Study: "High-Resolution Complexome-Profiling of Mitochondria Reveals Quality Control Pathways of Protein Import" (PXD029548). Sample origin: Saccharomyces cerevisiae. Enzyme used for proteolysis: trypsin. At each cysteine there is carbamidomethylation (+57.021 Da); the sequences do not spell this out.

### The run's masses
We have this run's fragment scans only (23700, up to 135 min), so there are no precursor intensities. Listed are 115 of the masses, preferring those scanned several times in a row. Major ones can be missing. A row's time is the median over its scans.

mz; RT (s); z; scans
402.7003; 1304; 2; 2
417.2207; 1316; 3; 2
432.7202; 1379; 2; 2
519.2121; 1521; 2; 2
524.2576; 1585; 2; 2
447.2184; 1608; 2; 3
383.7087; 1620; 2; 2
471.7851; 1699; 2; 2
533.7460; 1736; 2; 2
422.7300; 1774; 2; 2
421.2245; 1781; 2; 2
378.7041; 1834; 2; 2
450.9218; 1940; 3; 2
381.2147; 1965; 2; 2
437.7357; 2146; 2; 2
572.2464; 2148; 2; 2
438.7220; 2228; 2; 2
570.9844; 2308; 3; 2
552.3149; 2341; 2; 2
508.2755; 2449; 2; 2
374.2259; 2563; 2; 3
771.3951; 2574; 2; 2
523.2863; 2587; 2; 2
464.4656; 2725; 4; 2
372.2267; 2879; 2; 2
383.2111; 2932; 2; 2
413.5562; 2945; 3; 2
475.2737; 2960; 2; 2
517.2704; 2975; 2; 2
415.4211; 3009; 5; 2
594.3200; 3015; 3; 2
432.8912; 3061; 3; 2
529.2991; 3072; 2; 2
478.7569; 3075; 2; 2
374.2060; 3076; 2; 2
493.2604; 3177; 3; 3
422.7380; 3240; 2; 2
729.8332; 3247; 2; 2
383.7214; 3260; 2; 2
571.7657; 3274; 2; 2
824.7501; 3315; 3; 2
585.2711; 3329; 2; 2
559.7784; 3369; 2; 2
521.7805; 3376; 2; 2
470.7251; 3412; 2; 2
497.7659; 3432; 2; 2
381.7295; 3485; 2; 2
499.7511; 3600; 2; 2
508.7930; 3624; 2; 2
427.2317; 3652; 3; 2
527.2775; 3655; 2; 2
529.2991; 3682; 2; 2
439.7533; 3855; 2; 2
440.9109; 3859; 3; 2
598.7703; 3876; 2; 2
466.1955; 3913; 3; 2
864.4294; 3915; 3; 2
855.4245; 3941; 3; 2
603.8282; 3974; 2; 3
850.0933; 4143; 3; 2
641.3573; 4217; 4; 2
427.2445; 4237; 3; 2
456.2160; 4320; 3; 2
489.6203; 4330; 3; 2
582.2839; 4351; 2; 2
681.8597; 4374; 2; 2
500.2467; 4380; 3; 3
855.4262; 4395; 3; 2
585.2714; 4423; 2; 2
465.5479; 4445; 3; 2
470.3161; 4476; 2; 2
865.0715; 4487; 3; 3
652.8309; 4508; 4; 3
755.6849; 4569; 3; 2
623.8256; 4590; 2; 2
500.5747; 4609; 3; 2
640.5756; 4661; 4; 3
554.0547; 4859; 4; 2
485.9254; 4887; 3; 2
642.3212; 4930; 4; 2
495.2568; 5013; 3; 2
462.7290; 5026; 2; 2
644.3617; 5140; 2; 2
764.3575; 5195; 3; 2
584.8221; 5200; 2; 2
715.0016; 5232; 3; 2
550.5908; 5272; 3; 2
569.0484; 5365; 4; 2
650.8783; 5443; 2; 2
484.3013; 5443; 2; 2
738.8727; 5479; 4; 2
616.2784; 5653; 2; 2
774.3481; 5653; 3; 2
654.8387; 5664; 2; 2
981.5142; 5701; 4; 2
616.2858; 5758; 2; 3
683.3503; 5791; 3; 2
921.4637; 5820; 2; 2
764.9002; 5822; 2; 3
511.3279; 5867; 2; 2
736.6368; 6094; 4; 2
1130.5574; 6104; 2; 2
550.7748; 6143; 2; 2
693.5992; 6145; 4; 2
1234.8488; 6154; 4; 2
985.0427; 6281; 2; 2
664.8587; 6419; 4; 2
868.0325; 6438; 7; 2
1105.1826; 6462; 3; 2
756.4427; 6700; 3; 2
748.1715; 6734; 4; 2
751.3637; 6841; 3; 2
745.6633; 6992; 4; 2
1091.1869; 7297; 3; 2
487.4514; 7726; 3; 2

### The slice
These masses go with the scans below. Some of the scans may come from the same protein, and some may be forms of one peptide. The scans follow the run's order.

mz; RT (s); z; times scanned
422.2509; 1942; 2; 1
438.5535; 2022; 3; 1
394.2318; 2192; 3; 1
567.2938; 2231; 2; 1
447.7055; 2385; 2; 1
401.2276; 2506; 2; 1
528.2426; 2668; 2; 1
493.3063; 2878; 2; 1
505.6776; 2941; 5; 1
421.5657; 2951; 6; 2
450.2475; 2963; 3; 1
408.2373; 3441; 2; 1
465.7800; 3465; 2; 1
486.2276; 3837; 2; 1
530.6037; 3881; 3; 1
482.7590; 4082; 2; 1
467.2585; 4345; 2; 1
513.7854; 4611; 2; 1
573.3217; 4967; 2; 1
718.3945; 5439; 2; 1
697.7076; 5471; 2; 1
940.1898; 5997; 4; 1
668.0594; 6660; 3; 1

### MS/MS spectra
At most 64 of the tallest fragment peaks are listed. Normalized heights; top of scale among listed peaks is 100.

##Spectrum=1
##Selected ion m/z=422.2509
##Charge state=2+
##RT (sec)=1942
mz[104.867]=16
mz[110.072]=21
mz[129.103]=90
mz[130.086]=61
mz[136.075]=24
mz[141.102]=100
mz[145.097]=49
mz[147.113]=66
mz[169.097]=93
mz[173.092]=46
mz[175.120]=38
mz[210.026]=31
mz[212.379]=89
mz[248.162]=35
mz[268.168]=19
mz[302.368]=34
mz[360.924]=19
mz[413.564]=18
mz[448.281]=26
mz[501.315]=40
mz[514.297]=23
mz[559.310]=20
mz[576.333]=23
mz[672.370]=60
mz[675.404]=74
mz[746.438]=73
Possible sequences:
1. PAVQSITK (confidence 0.99)
Source protein: Isocitrate dehydrogenase [NAD] subunit 2, mitochondrial (IDH2, P28241)
Fragment matches: y1 at 147.113 | y2 at 248.162 | y4 at 448.281 | y5 at 576.333 | y6 at 675.404 | y7 at 746.438 | b2 at 169.097 | b3 at 268.168 | y1-H2O at 129.103 | y1-NH3 at 130.086 | y5-NH3 at 559.310 | a2 at 141.102

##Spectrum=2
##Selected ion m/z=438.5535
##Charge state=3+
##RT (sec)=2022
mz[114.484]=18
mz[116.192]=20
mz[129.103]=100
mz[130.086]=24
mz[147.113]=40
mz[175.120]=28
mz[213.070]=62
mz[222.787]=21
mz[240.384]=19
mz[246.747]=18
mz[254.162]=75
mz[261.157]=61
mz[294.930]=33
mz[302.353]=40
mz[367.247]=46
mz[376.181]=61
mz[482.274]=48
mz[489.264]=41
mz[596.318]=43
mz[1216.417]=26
Possible sequences:
1. RPLDNNDLDNK (confidence 0.99)
Source protein: Ribonuclease P protein component, mitochondrial (RPM2, Q02773)
Fragment matches: y1 at 147.113 | y2 at 261.157 | y3 at 376.181 | y4 at 489.264 | b2 at 254.162 | b3 at 367.247 | b4 at 482.274 | b5 at 596.318 | y1-H2O at 129.103 | y1-NH3 at 130.086 | b3-H2O++ at 175.120

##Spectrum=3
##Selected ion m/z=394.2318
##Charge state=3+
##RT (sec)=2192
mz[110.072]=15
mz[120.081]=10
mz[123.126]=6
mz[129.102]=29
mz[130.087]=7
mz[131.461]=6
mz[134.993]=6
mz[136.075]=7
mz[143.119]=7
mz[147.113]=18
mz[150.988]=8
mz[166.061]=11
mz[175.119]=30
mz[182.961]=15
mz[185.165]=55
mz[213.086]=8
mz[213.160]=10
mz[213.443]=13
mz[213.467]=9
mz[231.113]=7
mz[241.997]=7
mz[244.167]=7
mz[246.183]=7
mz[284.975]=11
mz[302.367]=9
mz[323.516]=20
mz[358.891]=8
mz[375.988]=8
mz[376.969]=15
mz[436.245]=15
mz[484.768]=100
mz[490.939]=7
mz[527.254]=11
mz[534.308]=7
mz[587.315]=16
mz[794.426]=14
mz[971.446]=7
Possible sequences:
1. IVPQRPISDR (confidence 0.99)
Source protein: Acetyl-coenzyme A synthetase 1 (ACS1, Q01574)
Fragment matches: y1 at 175.119 | y5 at 587.315 | y7++ at 436.245 | y8++ at 484.768 | y8+++ at 323.516 | y9++ at 534.308 | b2 at 213.160 | a2 at 185.165

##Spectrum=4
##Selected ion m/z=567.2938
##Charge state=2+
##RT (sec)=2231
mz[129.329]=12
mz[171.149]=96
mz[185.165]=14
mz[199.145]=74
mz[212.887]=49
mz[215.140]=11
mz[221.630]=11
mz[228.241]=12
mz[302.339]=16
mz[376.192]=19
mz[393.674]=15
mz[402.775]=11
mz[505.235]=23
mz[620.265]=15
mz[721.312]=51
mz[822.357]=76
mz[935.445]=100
Possible sequences:
1. VVITTDESNR (confidence 0.99)
Source protein: Acetyl-coenzyme A synthetase 1 (ACS1, Q01574)
Fragment matches: y3 at 376.192 | y4 at 505.235 | y5 at 620.265 | y6 at 721.312 | y7 at 822.357 | y8 at 935.445 | b2 at 199.145 | a2 at 171.149 | internal-IT at 215.140

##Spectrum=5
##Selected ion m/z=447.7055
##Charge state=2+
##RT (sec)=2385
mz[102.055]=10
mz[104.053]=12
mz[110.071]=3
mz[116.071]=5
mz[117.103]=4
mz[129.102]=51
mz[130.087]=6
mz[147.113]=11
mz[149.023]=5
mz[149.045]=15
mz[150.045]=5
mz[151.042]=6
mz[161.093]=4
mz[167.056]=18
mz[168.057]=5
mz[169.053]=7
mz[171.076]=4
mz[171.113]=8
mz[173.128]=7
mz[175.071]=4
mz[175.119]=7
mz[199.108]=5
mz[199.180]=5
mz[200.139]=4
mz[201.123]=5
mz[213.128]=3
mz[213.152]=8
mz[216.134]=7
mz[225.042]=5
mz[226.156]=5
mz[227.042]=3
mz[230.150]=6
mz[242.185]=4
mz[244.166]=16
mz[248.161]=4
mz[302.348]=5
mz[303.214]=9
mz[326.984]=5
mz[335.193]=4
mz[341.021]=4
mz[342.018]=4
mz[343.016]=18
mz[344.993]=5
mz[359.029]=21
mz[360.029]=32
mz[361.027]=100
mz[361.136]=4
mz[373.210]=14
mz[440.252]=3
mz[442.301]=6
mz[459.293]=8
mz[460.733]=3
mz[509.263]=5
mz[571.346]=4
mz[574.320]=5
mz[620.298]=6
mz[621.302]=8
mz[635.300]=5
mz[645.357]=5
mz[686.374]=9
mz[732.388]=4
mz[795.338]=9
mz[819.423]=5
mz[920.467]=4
Possible sequences:
1. VCDFPEK (confidence 0.85)
Source protein: a variant or close relative of Ribonuclease P protein component, mitochondrial (RPM2, Q02773)
Fragment matches: y1 at 147.113 | y3 at 373.210 | y5 at 635.300 | y6 at 795.338 | y1-H2O at 129.102 | y1-NH3 at 130.087 | Imm-E at 102.055
Probable co-eluting peptide: KLSIEDSPTSSADSKPK, charge 4, m/z 448.23; its peaks: b2 at 242.185 | y2 at 244.166 | b4 at 442.301 | y4 at 459.293 | b5 at 571.346 | y5 at 574.320 | y6 at 645.357 | b6 at 686.374 | y7 at 732.388 | y8 at 819.423 | y9 at 920.467

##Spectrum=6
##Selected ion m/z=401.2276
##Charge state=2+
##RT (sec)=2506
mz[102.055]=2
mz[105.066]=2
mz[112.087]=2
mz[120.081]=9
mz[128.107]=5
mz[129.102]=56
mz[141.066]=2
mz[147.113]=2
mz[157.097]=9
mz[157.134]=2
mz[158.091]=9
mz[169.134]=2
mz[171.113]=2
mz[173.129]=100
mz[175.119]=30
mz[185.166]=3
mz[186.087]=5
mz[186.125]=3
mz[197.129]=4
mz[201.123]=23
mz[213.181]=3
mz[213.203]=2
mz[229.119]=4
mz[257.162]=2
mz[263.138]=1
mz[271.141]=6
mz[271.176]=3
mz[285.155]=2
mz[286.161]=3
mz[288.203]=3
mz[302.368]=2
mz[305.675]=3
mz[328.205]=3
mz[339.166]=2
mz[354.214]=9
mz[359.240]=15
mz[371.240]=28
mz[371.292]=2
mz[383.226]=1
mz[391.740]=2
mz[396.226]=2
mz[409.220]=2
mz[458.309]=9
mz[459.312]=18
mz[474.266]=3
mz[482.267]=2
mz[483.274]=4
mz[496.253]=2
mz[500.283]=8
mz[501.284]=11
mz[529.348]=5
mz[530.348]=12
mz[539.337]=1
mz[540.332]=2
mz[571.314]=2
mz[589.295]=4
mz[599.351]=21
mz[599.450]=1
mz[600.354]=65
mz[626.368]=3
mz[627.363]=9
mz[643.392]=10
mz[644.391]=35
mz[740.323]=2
Possible sequences:
1. IVDDALR (confidence 0.90)
Source protein: Acetyl-coenzyme A synthetase 1 (ACS1, Q01574)
Fragment matches: y1 at 175.119 | y2 at 288.203 | y3 at 359.240 | y4 at 474.266 | y5 at 589.295 | y1-NH3 at 158.091 | y2-NH3 at 271.176 | a2 at 185.166 | Imm-R-NH3 at 112.087

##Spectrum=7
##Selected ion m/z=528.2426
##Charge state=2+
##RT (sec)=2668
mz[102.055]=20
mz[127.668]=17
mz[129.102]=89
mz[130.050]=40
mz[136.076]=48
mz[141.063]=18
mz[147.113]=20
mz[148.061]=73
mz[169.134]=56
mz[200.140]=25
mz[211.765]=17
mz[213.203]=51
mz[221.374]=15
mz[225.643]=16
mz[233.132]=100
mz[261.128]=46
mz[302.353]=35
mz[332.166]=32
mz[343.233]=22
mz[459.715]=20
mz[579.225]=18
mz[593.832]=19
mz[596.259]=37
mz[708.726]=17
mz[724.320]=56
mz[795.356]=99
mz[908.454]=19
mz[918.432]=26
Possible sequences:
1. M(+15.99)LAQNFCR (confidence 0.80)
Source protein: Ribonuclease P protein component, mitochondrial (RPM2, Q02773), if the peptide is right
Fragment matches: y4 at 596.259 | y5 at 724.320 | y6 at 795.356 | y7 at 908.454 | b2 at 261.128 | b3 at 332.166 | y4-NH3 at 579.225 | a2 at 233.132

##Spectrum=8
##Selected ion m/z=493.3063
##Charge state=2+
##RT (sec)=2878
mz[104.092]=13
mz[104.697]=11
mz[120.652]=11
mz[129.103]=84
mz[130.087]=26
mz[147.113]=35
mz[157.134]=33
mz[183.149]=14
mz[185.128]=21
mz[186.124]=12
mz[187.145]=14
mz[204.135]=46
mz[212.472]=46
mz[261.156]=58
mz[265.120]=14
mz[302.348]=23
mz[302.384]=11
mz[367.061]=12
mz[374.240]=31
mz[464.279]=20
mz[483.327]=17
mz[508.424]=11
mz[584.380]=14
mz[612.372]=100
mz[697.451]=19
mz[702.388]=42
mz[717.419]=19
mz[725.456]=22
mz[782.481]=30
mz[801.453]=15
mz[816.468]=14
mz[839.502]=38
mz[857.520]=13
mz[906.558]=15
Possible sequences:
1. AKALDLLNK (confidence 0.40)
Source protein: Protein THO1 (THO1, P40040), if the peptide is right
Fragment matches: y1 at 147.113 | y2 at 261.156 | y3 at 374.240 | b6 at 612.372 | b7 at 725.456 | b8 at 839.502 | y1-H2O at 129.103 | y1-NH3 at 130.087 | a6 at 584.380

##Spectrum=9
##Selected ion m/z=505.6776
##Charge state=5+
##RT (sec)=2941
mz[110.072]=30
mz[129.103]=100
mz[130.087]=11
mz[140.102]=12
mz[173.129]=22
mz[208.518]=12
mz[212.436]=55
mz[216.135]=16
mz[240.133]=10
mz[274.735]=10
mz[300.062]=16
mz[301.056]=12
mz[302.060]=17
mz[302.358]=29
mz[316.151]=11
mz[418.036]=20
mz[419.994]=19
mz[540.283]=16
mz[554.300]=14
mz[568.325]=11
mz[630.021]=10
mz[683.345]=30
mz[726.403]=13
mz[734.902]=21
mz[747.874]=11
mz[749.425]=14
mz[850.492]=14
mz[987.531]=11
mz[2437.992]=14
Possible sequences:
1. DGKPAATTVSKPAEALHTGPPIHTK (confidence 0.60)
Source protein: Autophagy-related protein 33 (ATG33, A7A1N4), if the peptide is right
Fragment matches: y7 at 749.425 | y8 at 850.492 | y9 at 987.531 | y14++ at 734.902 | b6 at 540.283 | y1-H2O at 129.103 | y1-NH3 at 130.087 | Imm-H at 110.072

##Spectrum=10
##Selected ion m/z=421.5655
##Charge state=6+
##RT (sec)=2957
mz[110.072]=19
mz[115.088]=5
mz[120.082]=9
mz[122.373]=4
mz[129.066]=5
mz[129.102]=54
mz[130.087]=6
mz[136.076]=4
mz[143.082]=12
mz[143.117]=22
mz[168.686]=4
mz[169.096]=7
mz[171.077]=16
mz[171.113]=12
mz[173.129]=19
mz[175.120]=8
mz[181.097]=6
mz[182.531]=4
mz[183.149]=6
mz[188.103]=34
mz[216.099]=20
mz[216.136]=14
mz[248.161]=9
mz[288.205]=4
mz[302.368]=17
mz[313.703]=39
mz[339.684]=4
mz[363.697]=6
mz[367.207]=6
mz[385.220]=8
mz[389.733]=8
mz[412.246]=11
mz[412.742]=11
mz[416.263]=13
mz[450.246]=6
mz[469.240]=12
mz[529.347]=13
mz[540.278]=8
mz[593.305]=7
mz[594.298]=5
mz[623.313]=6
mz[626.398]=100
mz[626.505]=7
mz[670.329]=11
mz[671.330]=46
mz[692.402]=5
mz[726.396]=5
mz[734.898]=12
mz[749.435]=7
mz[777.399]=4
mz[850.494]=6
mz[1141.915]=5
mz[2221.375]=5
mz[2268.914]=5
Possible sequences:
1. DGKPAATTVSKPAEALHTGPPIHTK (confidence 0.90)
Source protein: Autophagy-related protein 33 (ATG33, A7A1N4)
Fragment matches: y2 at 248.161 | y3 at 385.220 | y6 at 692.402 | y7 at 749.435 | y14++ at 734.898 | b5 at 469.240 | b6 at 540.278 | y1-H2O at 129.102 | y1-NH3 at 130.087 | y3-H2O at 367.207 | b7-H2O at 623.313 | Imm-H at 110.072

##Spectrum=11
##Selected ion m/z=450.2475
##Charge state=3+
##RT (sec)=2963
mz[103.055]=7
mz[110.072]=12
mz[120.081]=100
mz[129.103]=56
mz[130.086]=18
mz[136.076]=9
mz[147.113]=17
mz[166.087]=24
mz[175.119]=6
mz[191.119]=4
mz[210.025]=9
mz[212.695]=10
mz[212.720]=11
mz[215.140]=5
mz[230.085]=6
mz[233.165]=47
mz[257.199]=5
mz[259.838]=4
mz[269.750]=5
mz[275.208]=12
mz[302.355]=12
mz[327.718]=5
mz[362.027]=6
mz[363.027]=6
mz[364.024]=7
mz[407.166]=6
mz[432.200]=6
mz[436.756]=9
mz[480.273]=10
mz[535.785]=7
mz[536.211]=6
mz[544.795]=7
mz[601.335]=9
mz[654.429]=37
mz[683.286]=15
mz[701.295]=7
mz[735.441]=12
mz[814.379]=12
Possible sequences:
1. FIESHAEFIKK (confidence 0.99)
Source protein: Ribonuclease P protein component, mitochondrial (RPM2, Q02773)
Fragment matches: y1 at 147.113 | y2 at 275.208 | y6 at 735.441 | y7++ at 436.756 | y8++ at 480.273 | y9++ at 544.795 | y10++ at 601.335 | b7 at 814.379 | y1-H2O at 129.103 | y1-NH3 at 130.086 | y2-H2O at 257.199 | y9-H2O++ at 535.785 | a2 at 233.165 | Imm-H at 110.072 | Imm-F at 120.081

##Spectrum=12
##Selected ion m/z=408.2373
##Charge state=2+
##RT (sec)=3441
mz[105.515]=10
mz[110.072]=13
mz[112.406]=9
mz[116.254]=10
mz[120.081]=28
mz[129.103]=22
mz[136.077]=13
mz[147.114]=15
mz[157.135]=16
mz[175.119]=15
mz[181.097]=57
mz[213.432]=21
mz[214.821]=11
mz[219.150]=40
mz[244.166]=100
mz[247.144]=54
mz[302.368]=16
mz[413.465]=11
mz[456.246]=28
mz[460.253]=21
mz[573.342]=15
Possible sequences:
1. VFIPDPK (confidence 0.70)
Source protein: Acetyl-coenzyme A synthetase 1 (ACS1, Q01574), if the peptide is right
Fragment matches: y1 at 147.114 | y2 at 244.166 | y4 at 456.246 | b2 at 247.144 | y1-H2O at 129.103 | a2 at 219.150 | Imm-F at 120.081

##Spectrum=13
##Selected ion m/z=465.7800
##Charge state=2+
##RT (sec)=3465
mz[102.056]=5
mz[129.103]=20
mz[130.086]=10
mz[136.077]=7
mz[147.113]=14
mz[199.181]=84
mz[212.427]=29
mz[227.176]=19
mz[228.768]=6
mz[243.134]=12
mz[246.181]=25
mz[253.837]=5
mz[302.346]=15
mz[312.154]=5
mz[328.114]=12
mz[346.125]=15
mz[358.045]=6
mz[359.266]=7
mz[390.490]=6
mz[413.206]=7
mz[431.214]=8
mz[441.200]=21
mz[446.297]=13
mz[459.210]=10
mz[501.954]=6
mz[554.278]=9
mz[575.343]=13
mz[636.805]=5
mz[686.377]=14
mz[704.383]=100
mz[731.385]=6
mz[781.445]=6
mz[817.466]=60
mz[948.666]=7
Possible sequences:
1. ILEESIVK (confidence 0.99)
Source protein: Ribonuclease P protein component, mitochondrial (RPM2, Q02773)
Fragment matches: y1 at 147.113 | y2 at 246.181 | y3 at 359.266 | y4 at 446.297 | y5 at 575.343 | y6 at 704.383 | y7 at 817.466 | b2 at 227.176 | y1-H2O at 129.103 | y1-NH3 at 130.086 | y6-H2O at 686.377 | b5-H2O at 554.278 | a2 at 199.181 | internal-LE at 243.134 | internal-EES-H2O at 328.114 | internal-EES at 346.125 | internal-LEES at 459.210 | Imm-E at 102.056

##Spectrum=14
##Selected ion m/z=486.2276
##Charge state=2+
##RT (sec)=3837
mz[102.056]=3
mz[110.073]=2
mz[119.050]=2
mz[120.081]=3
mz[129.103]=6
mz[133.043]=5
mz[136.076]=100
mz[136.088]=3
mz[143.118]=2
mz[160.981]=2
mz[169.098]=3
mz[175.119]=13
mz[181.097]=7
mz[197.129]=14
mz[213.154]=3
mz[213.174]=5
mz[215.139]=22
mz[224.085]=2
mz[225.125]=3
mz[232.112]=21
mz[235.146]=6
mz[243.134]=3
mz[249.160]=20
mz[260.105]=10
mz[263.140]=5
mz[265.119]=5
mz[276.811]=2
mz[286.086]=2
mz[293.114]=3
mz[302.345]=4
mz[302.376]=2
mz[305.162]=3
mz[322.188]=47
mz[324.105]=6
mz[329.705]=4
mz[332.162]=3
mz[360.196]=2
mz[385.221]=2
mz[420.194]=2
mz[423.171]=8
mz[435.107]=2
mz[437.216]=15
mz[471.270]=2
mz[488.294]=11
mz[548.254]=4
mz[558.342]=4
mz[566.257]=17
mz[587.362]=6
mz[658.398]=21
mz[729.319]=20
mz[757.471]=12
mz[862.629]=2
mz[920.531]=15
Possible sequences:
1. ELYEDFR (confidence 0.99)
Source protein: Ribonuclease P protein component, mitochondrial (RPM2, Q02773)
Fragment matches: y1 at 175.119 | y2 at 322.188 | y3 at 437.216 | y4 at 566.257 | y5 at 729.319 | b2 at 243.134 | y2-NH3 at 305.162 | b2-H2O at 225.125 | a1 at 102.056 | a2 at 215.139 | internal-YE-CO at 265.119 | internal-YE at 293.114 | Imm-F at 120.081 | Imm-Y at 136.076
Probable co-eluting peptide: LYCVYVAVGQKR, charge 3, m/z 485.93; its peaks: y4 at 488.294 | y5 at 587.362 | y6 at 658.398 | y7 at 757.471 | y8 at 920.531

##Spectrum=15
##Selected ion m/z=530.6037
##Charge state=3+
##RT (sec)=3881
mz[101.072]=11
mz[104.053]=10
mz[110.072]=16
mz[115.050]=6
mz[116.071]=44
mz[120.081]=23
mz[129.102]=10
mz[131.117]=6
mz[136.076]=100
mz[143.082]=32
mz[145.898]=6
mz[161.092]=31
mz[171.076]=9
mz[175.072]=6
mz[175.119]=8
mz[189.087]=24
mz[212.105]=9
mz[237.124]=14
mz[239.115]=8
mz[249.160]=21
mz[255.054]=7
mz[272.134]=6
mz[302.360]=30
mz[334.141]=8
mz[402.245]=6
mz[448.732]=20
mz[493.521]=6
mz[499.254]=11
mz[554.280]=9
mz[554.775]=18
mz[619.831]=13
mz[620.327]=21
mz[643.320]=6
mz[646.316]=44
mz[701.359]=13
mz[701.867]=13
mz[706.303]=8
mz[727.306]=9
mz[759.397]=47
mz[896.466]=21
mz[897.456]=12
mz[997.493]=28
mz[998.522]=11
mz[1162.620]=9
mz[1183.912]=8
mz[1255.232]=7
Possible sequences:
1. STYLQTHIDEINR (confidence 0.99)
Source protein: Ribonuclease P protein component, mitochondrial (RPM2, Q02773)
Fragment matches: y1 at 175.119 | y3 at 402.245 | y5 at 646.316 | y6 at 759.397 | y7 at 896.466 | y7++ at 448.732 | y8 at 997.493 | y8++ at 499.254 | y10++ at 619.831 | y11++ at 701.359 | b2 at 189.087 | y2-NH3 at 272.134 | y9-H2O++ at 554.280 | y9-NH3++ at 554.775 | b2-H2O at 171.076 | b3-H2O at 334.141 | a2 at 161.092 | internal-TH at 239.115 | Imm-Q at 101.072 | Imm-H at 110.072 | Imm-Y at 136.076

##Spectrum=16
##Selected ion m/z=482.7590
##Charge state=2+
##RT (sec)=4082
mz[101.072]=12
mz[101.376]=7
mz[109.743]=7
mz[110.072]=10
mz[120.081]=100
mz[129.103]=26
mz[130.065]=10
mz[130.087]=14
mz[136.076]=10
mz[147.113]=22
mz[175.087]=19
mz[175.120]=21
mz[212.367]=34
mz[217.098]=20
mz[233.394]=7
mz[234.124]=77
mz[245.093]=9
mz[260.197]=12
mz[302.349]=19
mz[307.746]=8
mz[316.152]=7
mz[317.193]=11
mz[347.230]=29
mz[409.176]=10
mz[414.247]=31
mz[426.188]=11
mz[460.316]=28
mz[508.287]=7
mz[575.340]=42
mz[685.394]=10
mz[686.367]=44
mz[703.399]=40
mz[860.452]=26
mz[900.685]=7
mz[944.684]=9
Possible sequences:
1. NFQDLSLK (confidence 0.99)
Source protein: Ribonuclease P protein component, mitochondrial (RPM2, Q02773)
Fragment matches: y1 at 147.113 | y2 at 260.197 | y3 at 347.230 | y4 at 460.316 | y5 at 575.340 | y6 at 703.399 | y1-H2O at 129.103 | y1-NH3 at 130.087 | y6-H2O at 685.394 | y6-NH3 at 686.367 | b2-NH3 at 245.093 | a2 at 234.124 | internal-DLS at 316.152 | Imm-Q at 101.072 | Imm-F at 120.081

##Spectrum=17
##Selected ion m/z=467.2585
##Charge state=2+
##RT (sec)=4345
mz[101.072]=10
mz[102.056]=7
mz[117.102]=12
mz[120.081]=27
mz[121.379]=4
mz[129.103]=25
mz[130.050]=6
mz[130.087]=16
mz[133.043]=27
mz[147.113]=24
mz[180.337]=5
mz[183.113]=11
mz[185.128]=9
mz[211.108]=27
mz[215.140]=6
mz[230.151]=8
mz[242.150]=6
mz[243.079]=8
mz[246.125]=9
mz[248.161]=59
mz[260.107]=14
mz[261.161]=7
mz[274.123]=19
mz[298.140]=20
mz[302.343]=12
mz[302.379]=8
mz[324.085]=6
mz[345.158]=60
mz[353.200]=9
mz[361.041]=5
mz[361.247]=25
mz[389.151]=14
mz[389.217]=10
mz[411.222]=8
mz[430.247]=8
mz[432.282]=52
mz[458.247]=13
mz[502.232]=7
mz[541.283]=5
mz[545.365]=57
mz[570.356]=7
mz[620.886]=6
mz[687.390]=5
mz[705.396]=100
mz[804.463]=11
Possible sequences:
1. (+42.01)-SVCLAITK (confidence 0.99)
Source protein: Autophagy-related protein 33 (ATG33, A7A1N4)
Fragment matches: y1 at 147.113 | y2 at 248.161 | y3 at 361.247 | y4 at 432.282 | y5 at 545.365 | y6 at 705.396 | y6++ at 353.200 | y7 at 804.463 | b1 at 130.050 | b3 at 389.151 | b4 at 502.232 | y1-H2O at 129.103 | y1-NH3 at 130.087 | y2-H2O at 230.151 | y6-H2O at 687.390 | b2-H2O at 211.108 | a1 at 102.056 | parent-H2O++ at 458.247 | internal-LA at 185.128 | internal-IT at 215.140 | internal-CL-CO at 246.125 | internal-VC at 260.107 | internal-CL at 274.123 | internal-CLA at 345.158 | Imm-C(cam) at 133.043

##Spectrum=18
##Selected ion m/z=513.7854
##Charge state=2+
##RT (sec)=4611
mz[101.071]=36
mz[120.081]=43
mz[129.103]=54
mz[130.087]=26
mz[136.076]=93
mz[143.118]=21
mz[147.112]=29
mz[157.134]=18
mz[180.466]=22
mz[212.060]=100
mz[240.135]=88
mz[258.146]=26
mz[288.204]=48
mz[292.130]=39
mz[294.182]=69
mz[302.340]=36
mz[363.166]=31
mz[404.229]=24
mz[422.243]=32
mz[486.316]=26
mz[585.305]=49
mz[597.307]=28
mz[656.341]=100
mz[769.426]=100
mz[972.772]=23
Possible sequences:
1. GSILAYQFK (confidence 0.99)
Source protein: a variant or close relative of Ribonuclease P protein component, mitochondrial (RPM2, Q02773)
Fragment matches: y1 at 147.112 | y2 at 294.182 | y3 at 422.243 | y4 at 585.305 | y5 at 656.341 | y6 at 769.426 | b3 at 258.146 | y1-H2O at 129.103 | y1-NH3 at 130.087 | y3-H2O at 404.229 | b3-H2O at 240.135 | internal-YQ at 292.130 | internal-AYQ at 363.166 | Imm-Q at 101.071 | Imm-F at 120.081 | Imm-Y at 136.076

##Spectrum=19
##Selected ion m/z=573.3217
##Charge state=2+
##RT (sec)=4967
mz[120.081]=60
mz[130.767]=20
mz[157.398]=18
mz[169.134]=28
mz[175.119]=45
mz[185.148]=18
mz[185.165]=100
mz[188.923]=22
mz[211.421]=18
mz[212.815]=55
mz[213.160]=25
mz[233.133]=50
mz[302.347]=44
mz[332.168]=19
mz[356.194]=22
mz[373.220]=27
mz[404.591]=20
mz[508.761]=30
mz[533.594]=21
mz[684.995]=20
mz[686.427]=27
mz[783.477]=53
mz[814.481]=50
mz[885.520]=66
Possible sequences:
1. M(+15.99)LALADNILR (confidence 0.90)
Source protein: Non-classical export protein 2 (NCE102, Q12207)
Fragment matches: y1 at 175.119 | y7 at 814.481 | y8 at 885.520 | b3 at 332.168 | a2 at 233.133

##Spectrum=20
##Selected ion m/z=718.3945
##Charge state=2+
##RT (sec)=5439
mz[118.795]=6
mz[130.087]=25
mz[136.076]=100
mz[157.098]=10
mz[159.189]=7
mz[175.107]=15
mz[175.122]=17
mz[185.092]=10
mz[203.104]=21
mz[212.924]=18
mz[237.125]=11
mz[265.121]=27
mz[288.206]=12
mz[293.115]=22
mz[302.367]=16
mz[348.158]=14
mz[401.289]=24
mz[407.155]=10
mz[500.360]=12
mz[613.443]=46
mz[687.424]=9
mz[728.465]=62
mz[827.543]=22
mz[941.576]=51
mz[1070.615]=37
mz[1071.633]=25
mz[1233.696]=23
Possible sequences:
1. TTYENVDLVLIR (confidence 0.99)
Source protein: Isocitrate dehydrogenase [NAD] subunit 2, mitochondrial (IDH2, P28241)
Fragment matches: y1 at 175.122 | y2 at 288.206 | y3 at 401.289 | y4 at 500.360 | y5 at 613.443 | y6 at 728.465 | y7 at 827.543 | y8 at 941.576 | y9 at 1070.615 | y10 at 1233.696 | b2 at 203.104 | b2-H2O at 185.092 | b3-H2O at 348.158 | a2 at 175.107 | internal-TY-CO at 237.125 | internal-TY at 265.121 | internal-YE at 293.115 | Imm-Y at 136.076

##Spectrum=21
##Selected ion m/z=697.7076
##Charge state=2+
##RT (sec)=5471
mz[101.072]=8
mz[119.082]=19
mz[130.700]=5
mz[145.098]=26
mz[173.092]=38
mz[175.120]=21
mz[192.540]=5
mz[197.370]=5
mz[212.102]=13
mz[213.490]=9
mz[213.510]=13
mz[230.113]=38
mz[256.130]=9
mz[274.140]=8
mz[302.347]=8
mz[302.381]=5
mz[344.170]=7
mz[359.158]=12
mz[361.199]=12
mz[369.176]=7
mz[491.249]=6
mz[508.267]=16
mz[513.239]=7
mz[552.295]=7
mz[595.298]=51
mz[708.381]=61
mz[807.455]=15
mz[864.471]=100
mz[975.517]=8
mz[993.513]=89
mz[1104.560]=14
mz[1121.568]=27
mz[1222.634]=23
Possible sequences: none found

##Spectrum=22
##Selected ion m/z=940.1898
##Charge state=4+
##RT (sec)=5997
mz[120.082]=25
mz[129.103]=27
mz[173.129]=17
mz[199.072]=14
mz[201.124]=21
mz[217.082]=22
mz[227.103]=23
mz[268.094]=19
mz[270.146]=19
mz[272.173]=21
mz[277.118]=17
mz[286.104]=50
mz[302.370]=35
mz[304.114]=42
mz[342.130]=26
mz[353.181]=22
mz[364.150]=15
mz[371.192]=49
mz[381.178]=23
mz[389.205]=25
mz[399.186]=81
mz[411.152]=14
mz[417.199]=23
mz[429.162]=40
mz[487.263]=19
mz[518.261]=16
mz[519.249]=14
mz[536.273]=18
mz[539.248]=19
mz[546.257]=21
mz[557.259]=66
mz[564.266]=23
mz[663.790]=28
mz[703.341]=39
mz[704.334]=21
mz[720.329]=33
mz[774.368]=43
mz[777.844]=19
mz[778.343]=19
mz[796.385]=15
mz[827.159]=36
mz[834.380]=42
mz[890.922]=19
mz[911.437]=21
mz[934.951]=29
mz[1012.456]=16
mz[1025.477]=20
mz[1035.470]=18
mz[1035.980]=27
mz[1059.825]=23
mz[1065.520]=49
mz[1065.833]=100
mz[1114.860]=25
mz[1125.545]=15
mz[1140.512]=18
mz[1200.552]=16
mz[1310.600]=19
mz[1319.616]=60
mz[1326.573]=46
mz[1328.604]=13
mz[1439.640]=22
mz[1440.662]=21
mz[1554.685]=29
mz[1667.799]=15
Possible sequences:
1. ESSLFPEDSKPAASELSDSIIDLGEDNHASENTPR (confidence 0.99)
Source protein: Autophagy-related protein 33 (ATG33, A7A1N4)
Fragment matches: y2 at 272.173 | y4 at 487.263 | y6 at 703.341 | y7 at 774.368 | y8 at 911.437 | y9 at 1025.477 | y10 at 1140.512 | y12 at 1326.573 | y12++ at 663.790 | y13 at 1439.640 | y13++ at 720.329 | y14 at 1554.685 | y14++ at 777.844 | y15++ at 834.380 | y16++ at 890.922 | y19++ at 1035.470 | y25++ at 1319.616 | b2 at 217.082 | b3 at 304.114 | b4 at 417.199 | b5 at 564.266 | y25-H2O++ at 1310.600 | b2-H2O at 199.072 | b3-H2O at 286.104 | b4-H2O at 399.186 | b5-H2O at 546.257 | b11-NH3 at 1200.552 | a4 at 389.205 | a5 at 536.273 | internal-SL-CO at 173.129 | internal-SL at 201.124 | internal-PE at 227.103 | internal-PED at 342.130 | internal-PEDS at 429.162 | internal-PEDSK at 557.259 | Imm-F at 120.082 | y14++ isotope at 778.343 | y19++ isotope at 1035.980

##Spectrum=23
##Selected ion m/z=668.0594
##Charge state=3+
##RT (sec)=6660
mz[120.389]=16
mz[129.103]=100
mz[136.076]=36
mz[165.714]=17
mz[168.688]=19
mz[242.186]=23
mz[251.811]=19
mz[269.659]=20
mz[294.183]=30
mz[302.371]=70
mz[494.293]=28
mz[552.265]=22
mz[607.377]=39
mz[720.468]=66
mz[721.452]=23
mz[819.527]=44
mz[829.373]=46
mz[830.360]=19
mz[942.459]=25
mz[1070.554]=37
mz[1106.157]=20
Possible sequences:
1. LKPPDEIYNIVLLSLFK (confidence 0.90)
Source protein: Ribonuclease P protein component, mitochondrial (RPM2, Q02773)
Fragment matches: y2 at 294.183 | y4 at 494.293 | y5 at 607.377 | y6 at 720.468 | y7 at 819.527 | b2 at 242.186 | b9 at 1070.554 | y1-H2O at 129.103 | internal-PPDEI at 552.265 | Imm-Y at 136.076

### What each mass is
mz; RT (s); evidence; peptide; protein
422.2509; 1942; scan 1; PAVQSITK; IDH2
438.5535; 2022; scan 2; RPLDNNDLDNK; RPM2
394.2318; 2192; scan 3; IVPQRPISDR; ACS1
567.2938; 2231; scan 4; VVITTDESNR; ACS1
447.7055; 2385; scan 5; VCDFPEK; a variant or close relative of RPM2
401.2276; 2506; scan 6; IVDDALR; ACS1
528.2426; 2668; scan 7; M(+15.99)LAQNFCR (uncertain); RPM2, if the peptide is right
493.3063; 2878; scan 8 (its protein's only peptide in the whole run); AKALDLLNK (only a guess); THO1, if the peptide is right (rests on one peptide)
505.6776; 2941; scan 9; DGKPAATTVSKPAEALHTGPPIHTK (uncertain); ATG33, if the peptide is right
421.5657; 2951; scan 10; DGKPAATTVSKPAEALHTGPPIHTK; ATG33
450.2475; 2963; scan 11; FIESHAEFIKK; RPM2
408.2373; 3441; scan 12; VFIPDPK (uncertain); ACS1, if the peptide is right
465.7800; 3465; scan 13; ILEESIVK; RPM2
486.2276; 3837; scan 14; ELYEDFR; RPM2
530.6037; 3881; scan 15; STYLQTHIDEINR; RPM2
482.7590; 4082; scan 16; NFQDLSLK; RPM2
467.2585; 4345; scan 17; (+42.01)-SVCLAITK; ATG33
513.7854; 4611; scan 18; GSILAYQFK; a variant or close relative of RPM2
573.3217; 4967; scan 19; M(+15.99)LALADNILR; NCE102
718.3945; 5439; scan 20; TTYENVDLVLIR; IDH2
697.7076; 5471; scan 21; unknown; -
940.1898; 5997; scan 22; ESSLFPEDSKPAASELSDSIIDLGEDNHASENTPR; ATG33
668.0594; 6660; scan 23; LKPPDEIYNIVLLSLFK; RPM2

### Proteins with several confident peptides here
- Scans 1 and 20: 2 peptides of Isocitrate dehydrogenase [NAD] subunit 2, mitochondrial (IDH2, P28241). These scans cover residues 87-94 and 139-150 of its 369 residues.
- Scans 2, 5, 11, 13, 14, 15, 16, 18 and 23: 9 peptides of Ribonuclease P protein component, mitochondrial (RPM2, Q02773) or of its close relatives. Scan 7 may belong here too.
- Scans 3, 4 and 6: 3 peptides of Acetyl-coenzyme A synthetase 1 (ACS1, Q01574). These scans cover residues 48-57, 239-248 and 258-264 of its 713 residues. Scan 12 may belong here too.
- Scans 10, 17 and 22: 3 peptides of Autophagy-related protein 33 (ATG33, A7A1N4). These scans cover residues 2-9 and 111-170 of its 197 residues. Scan 9 may belong here too.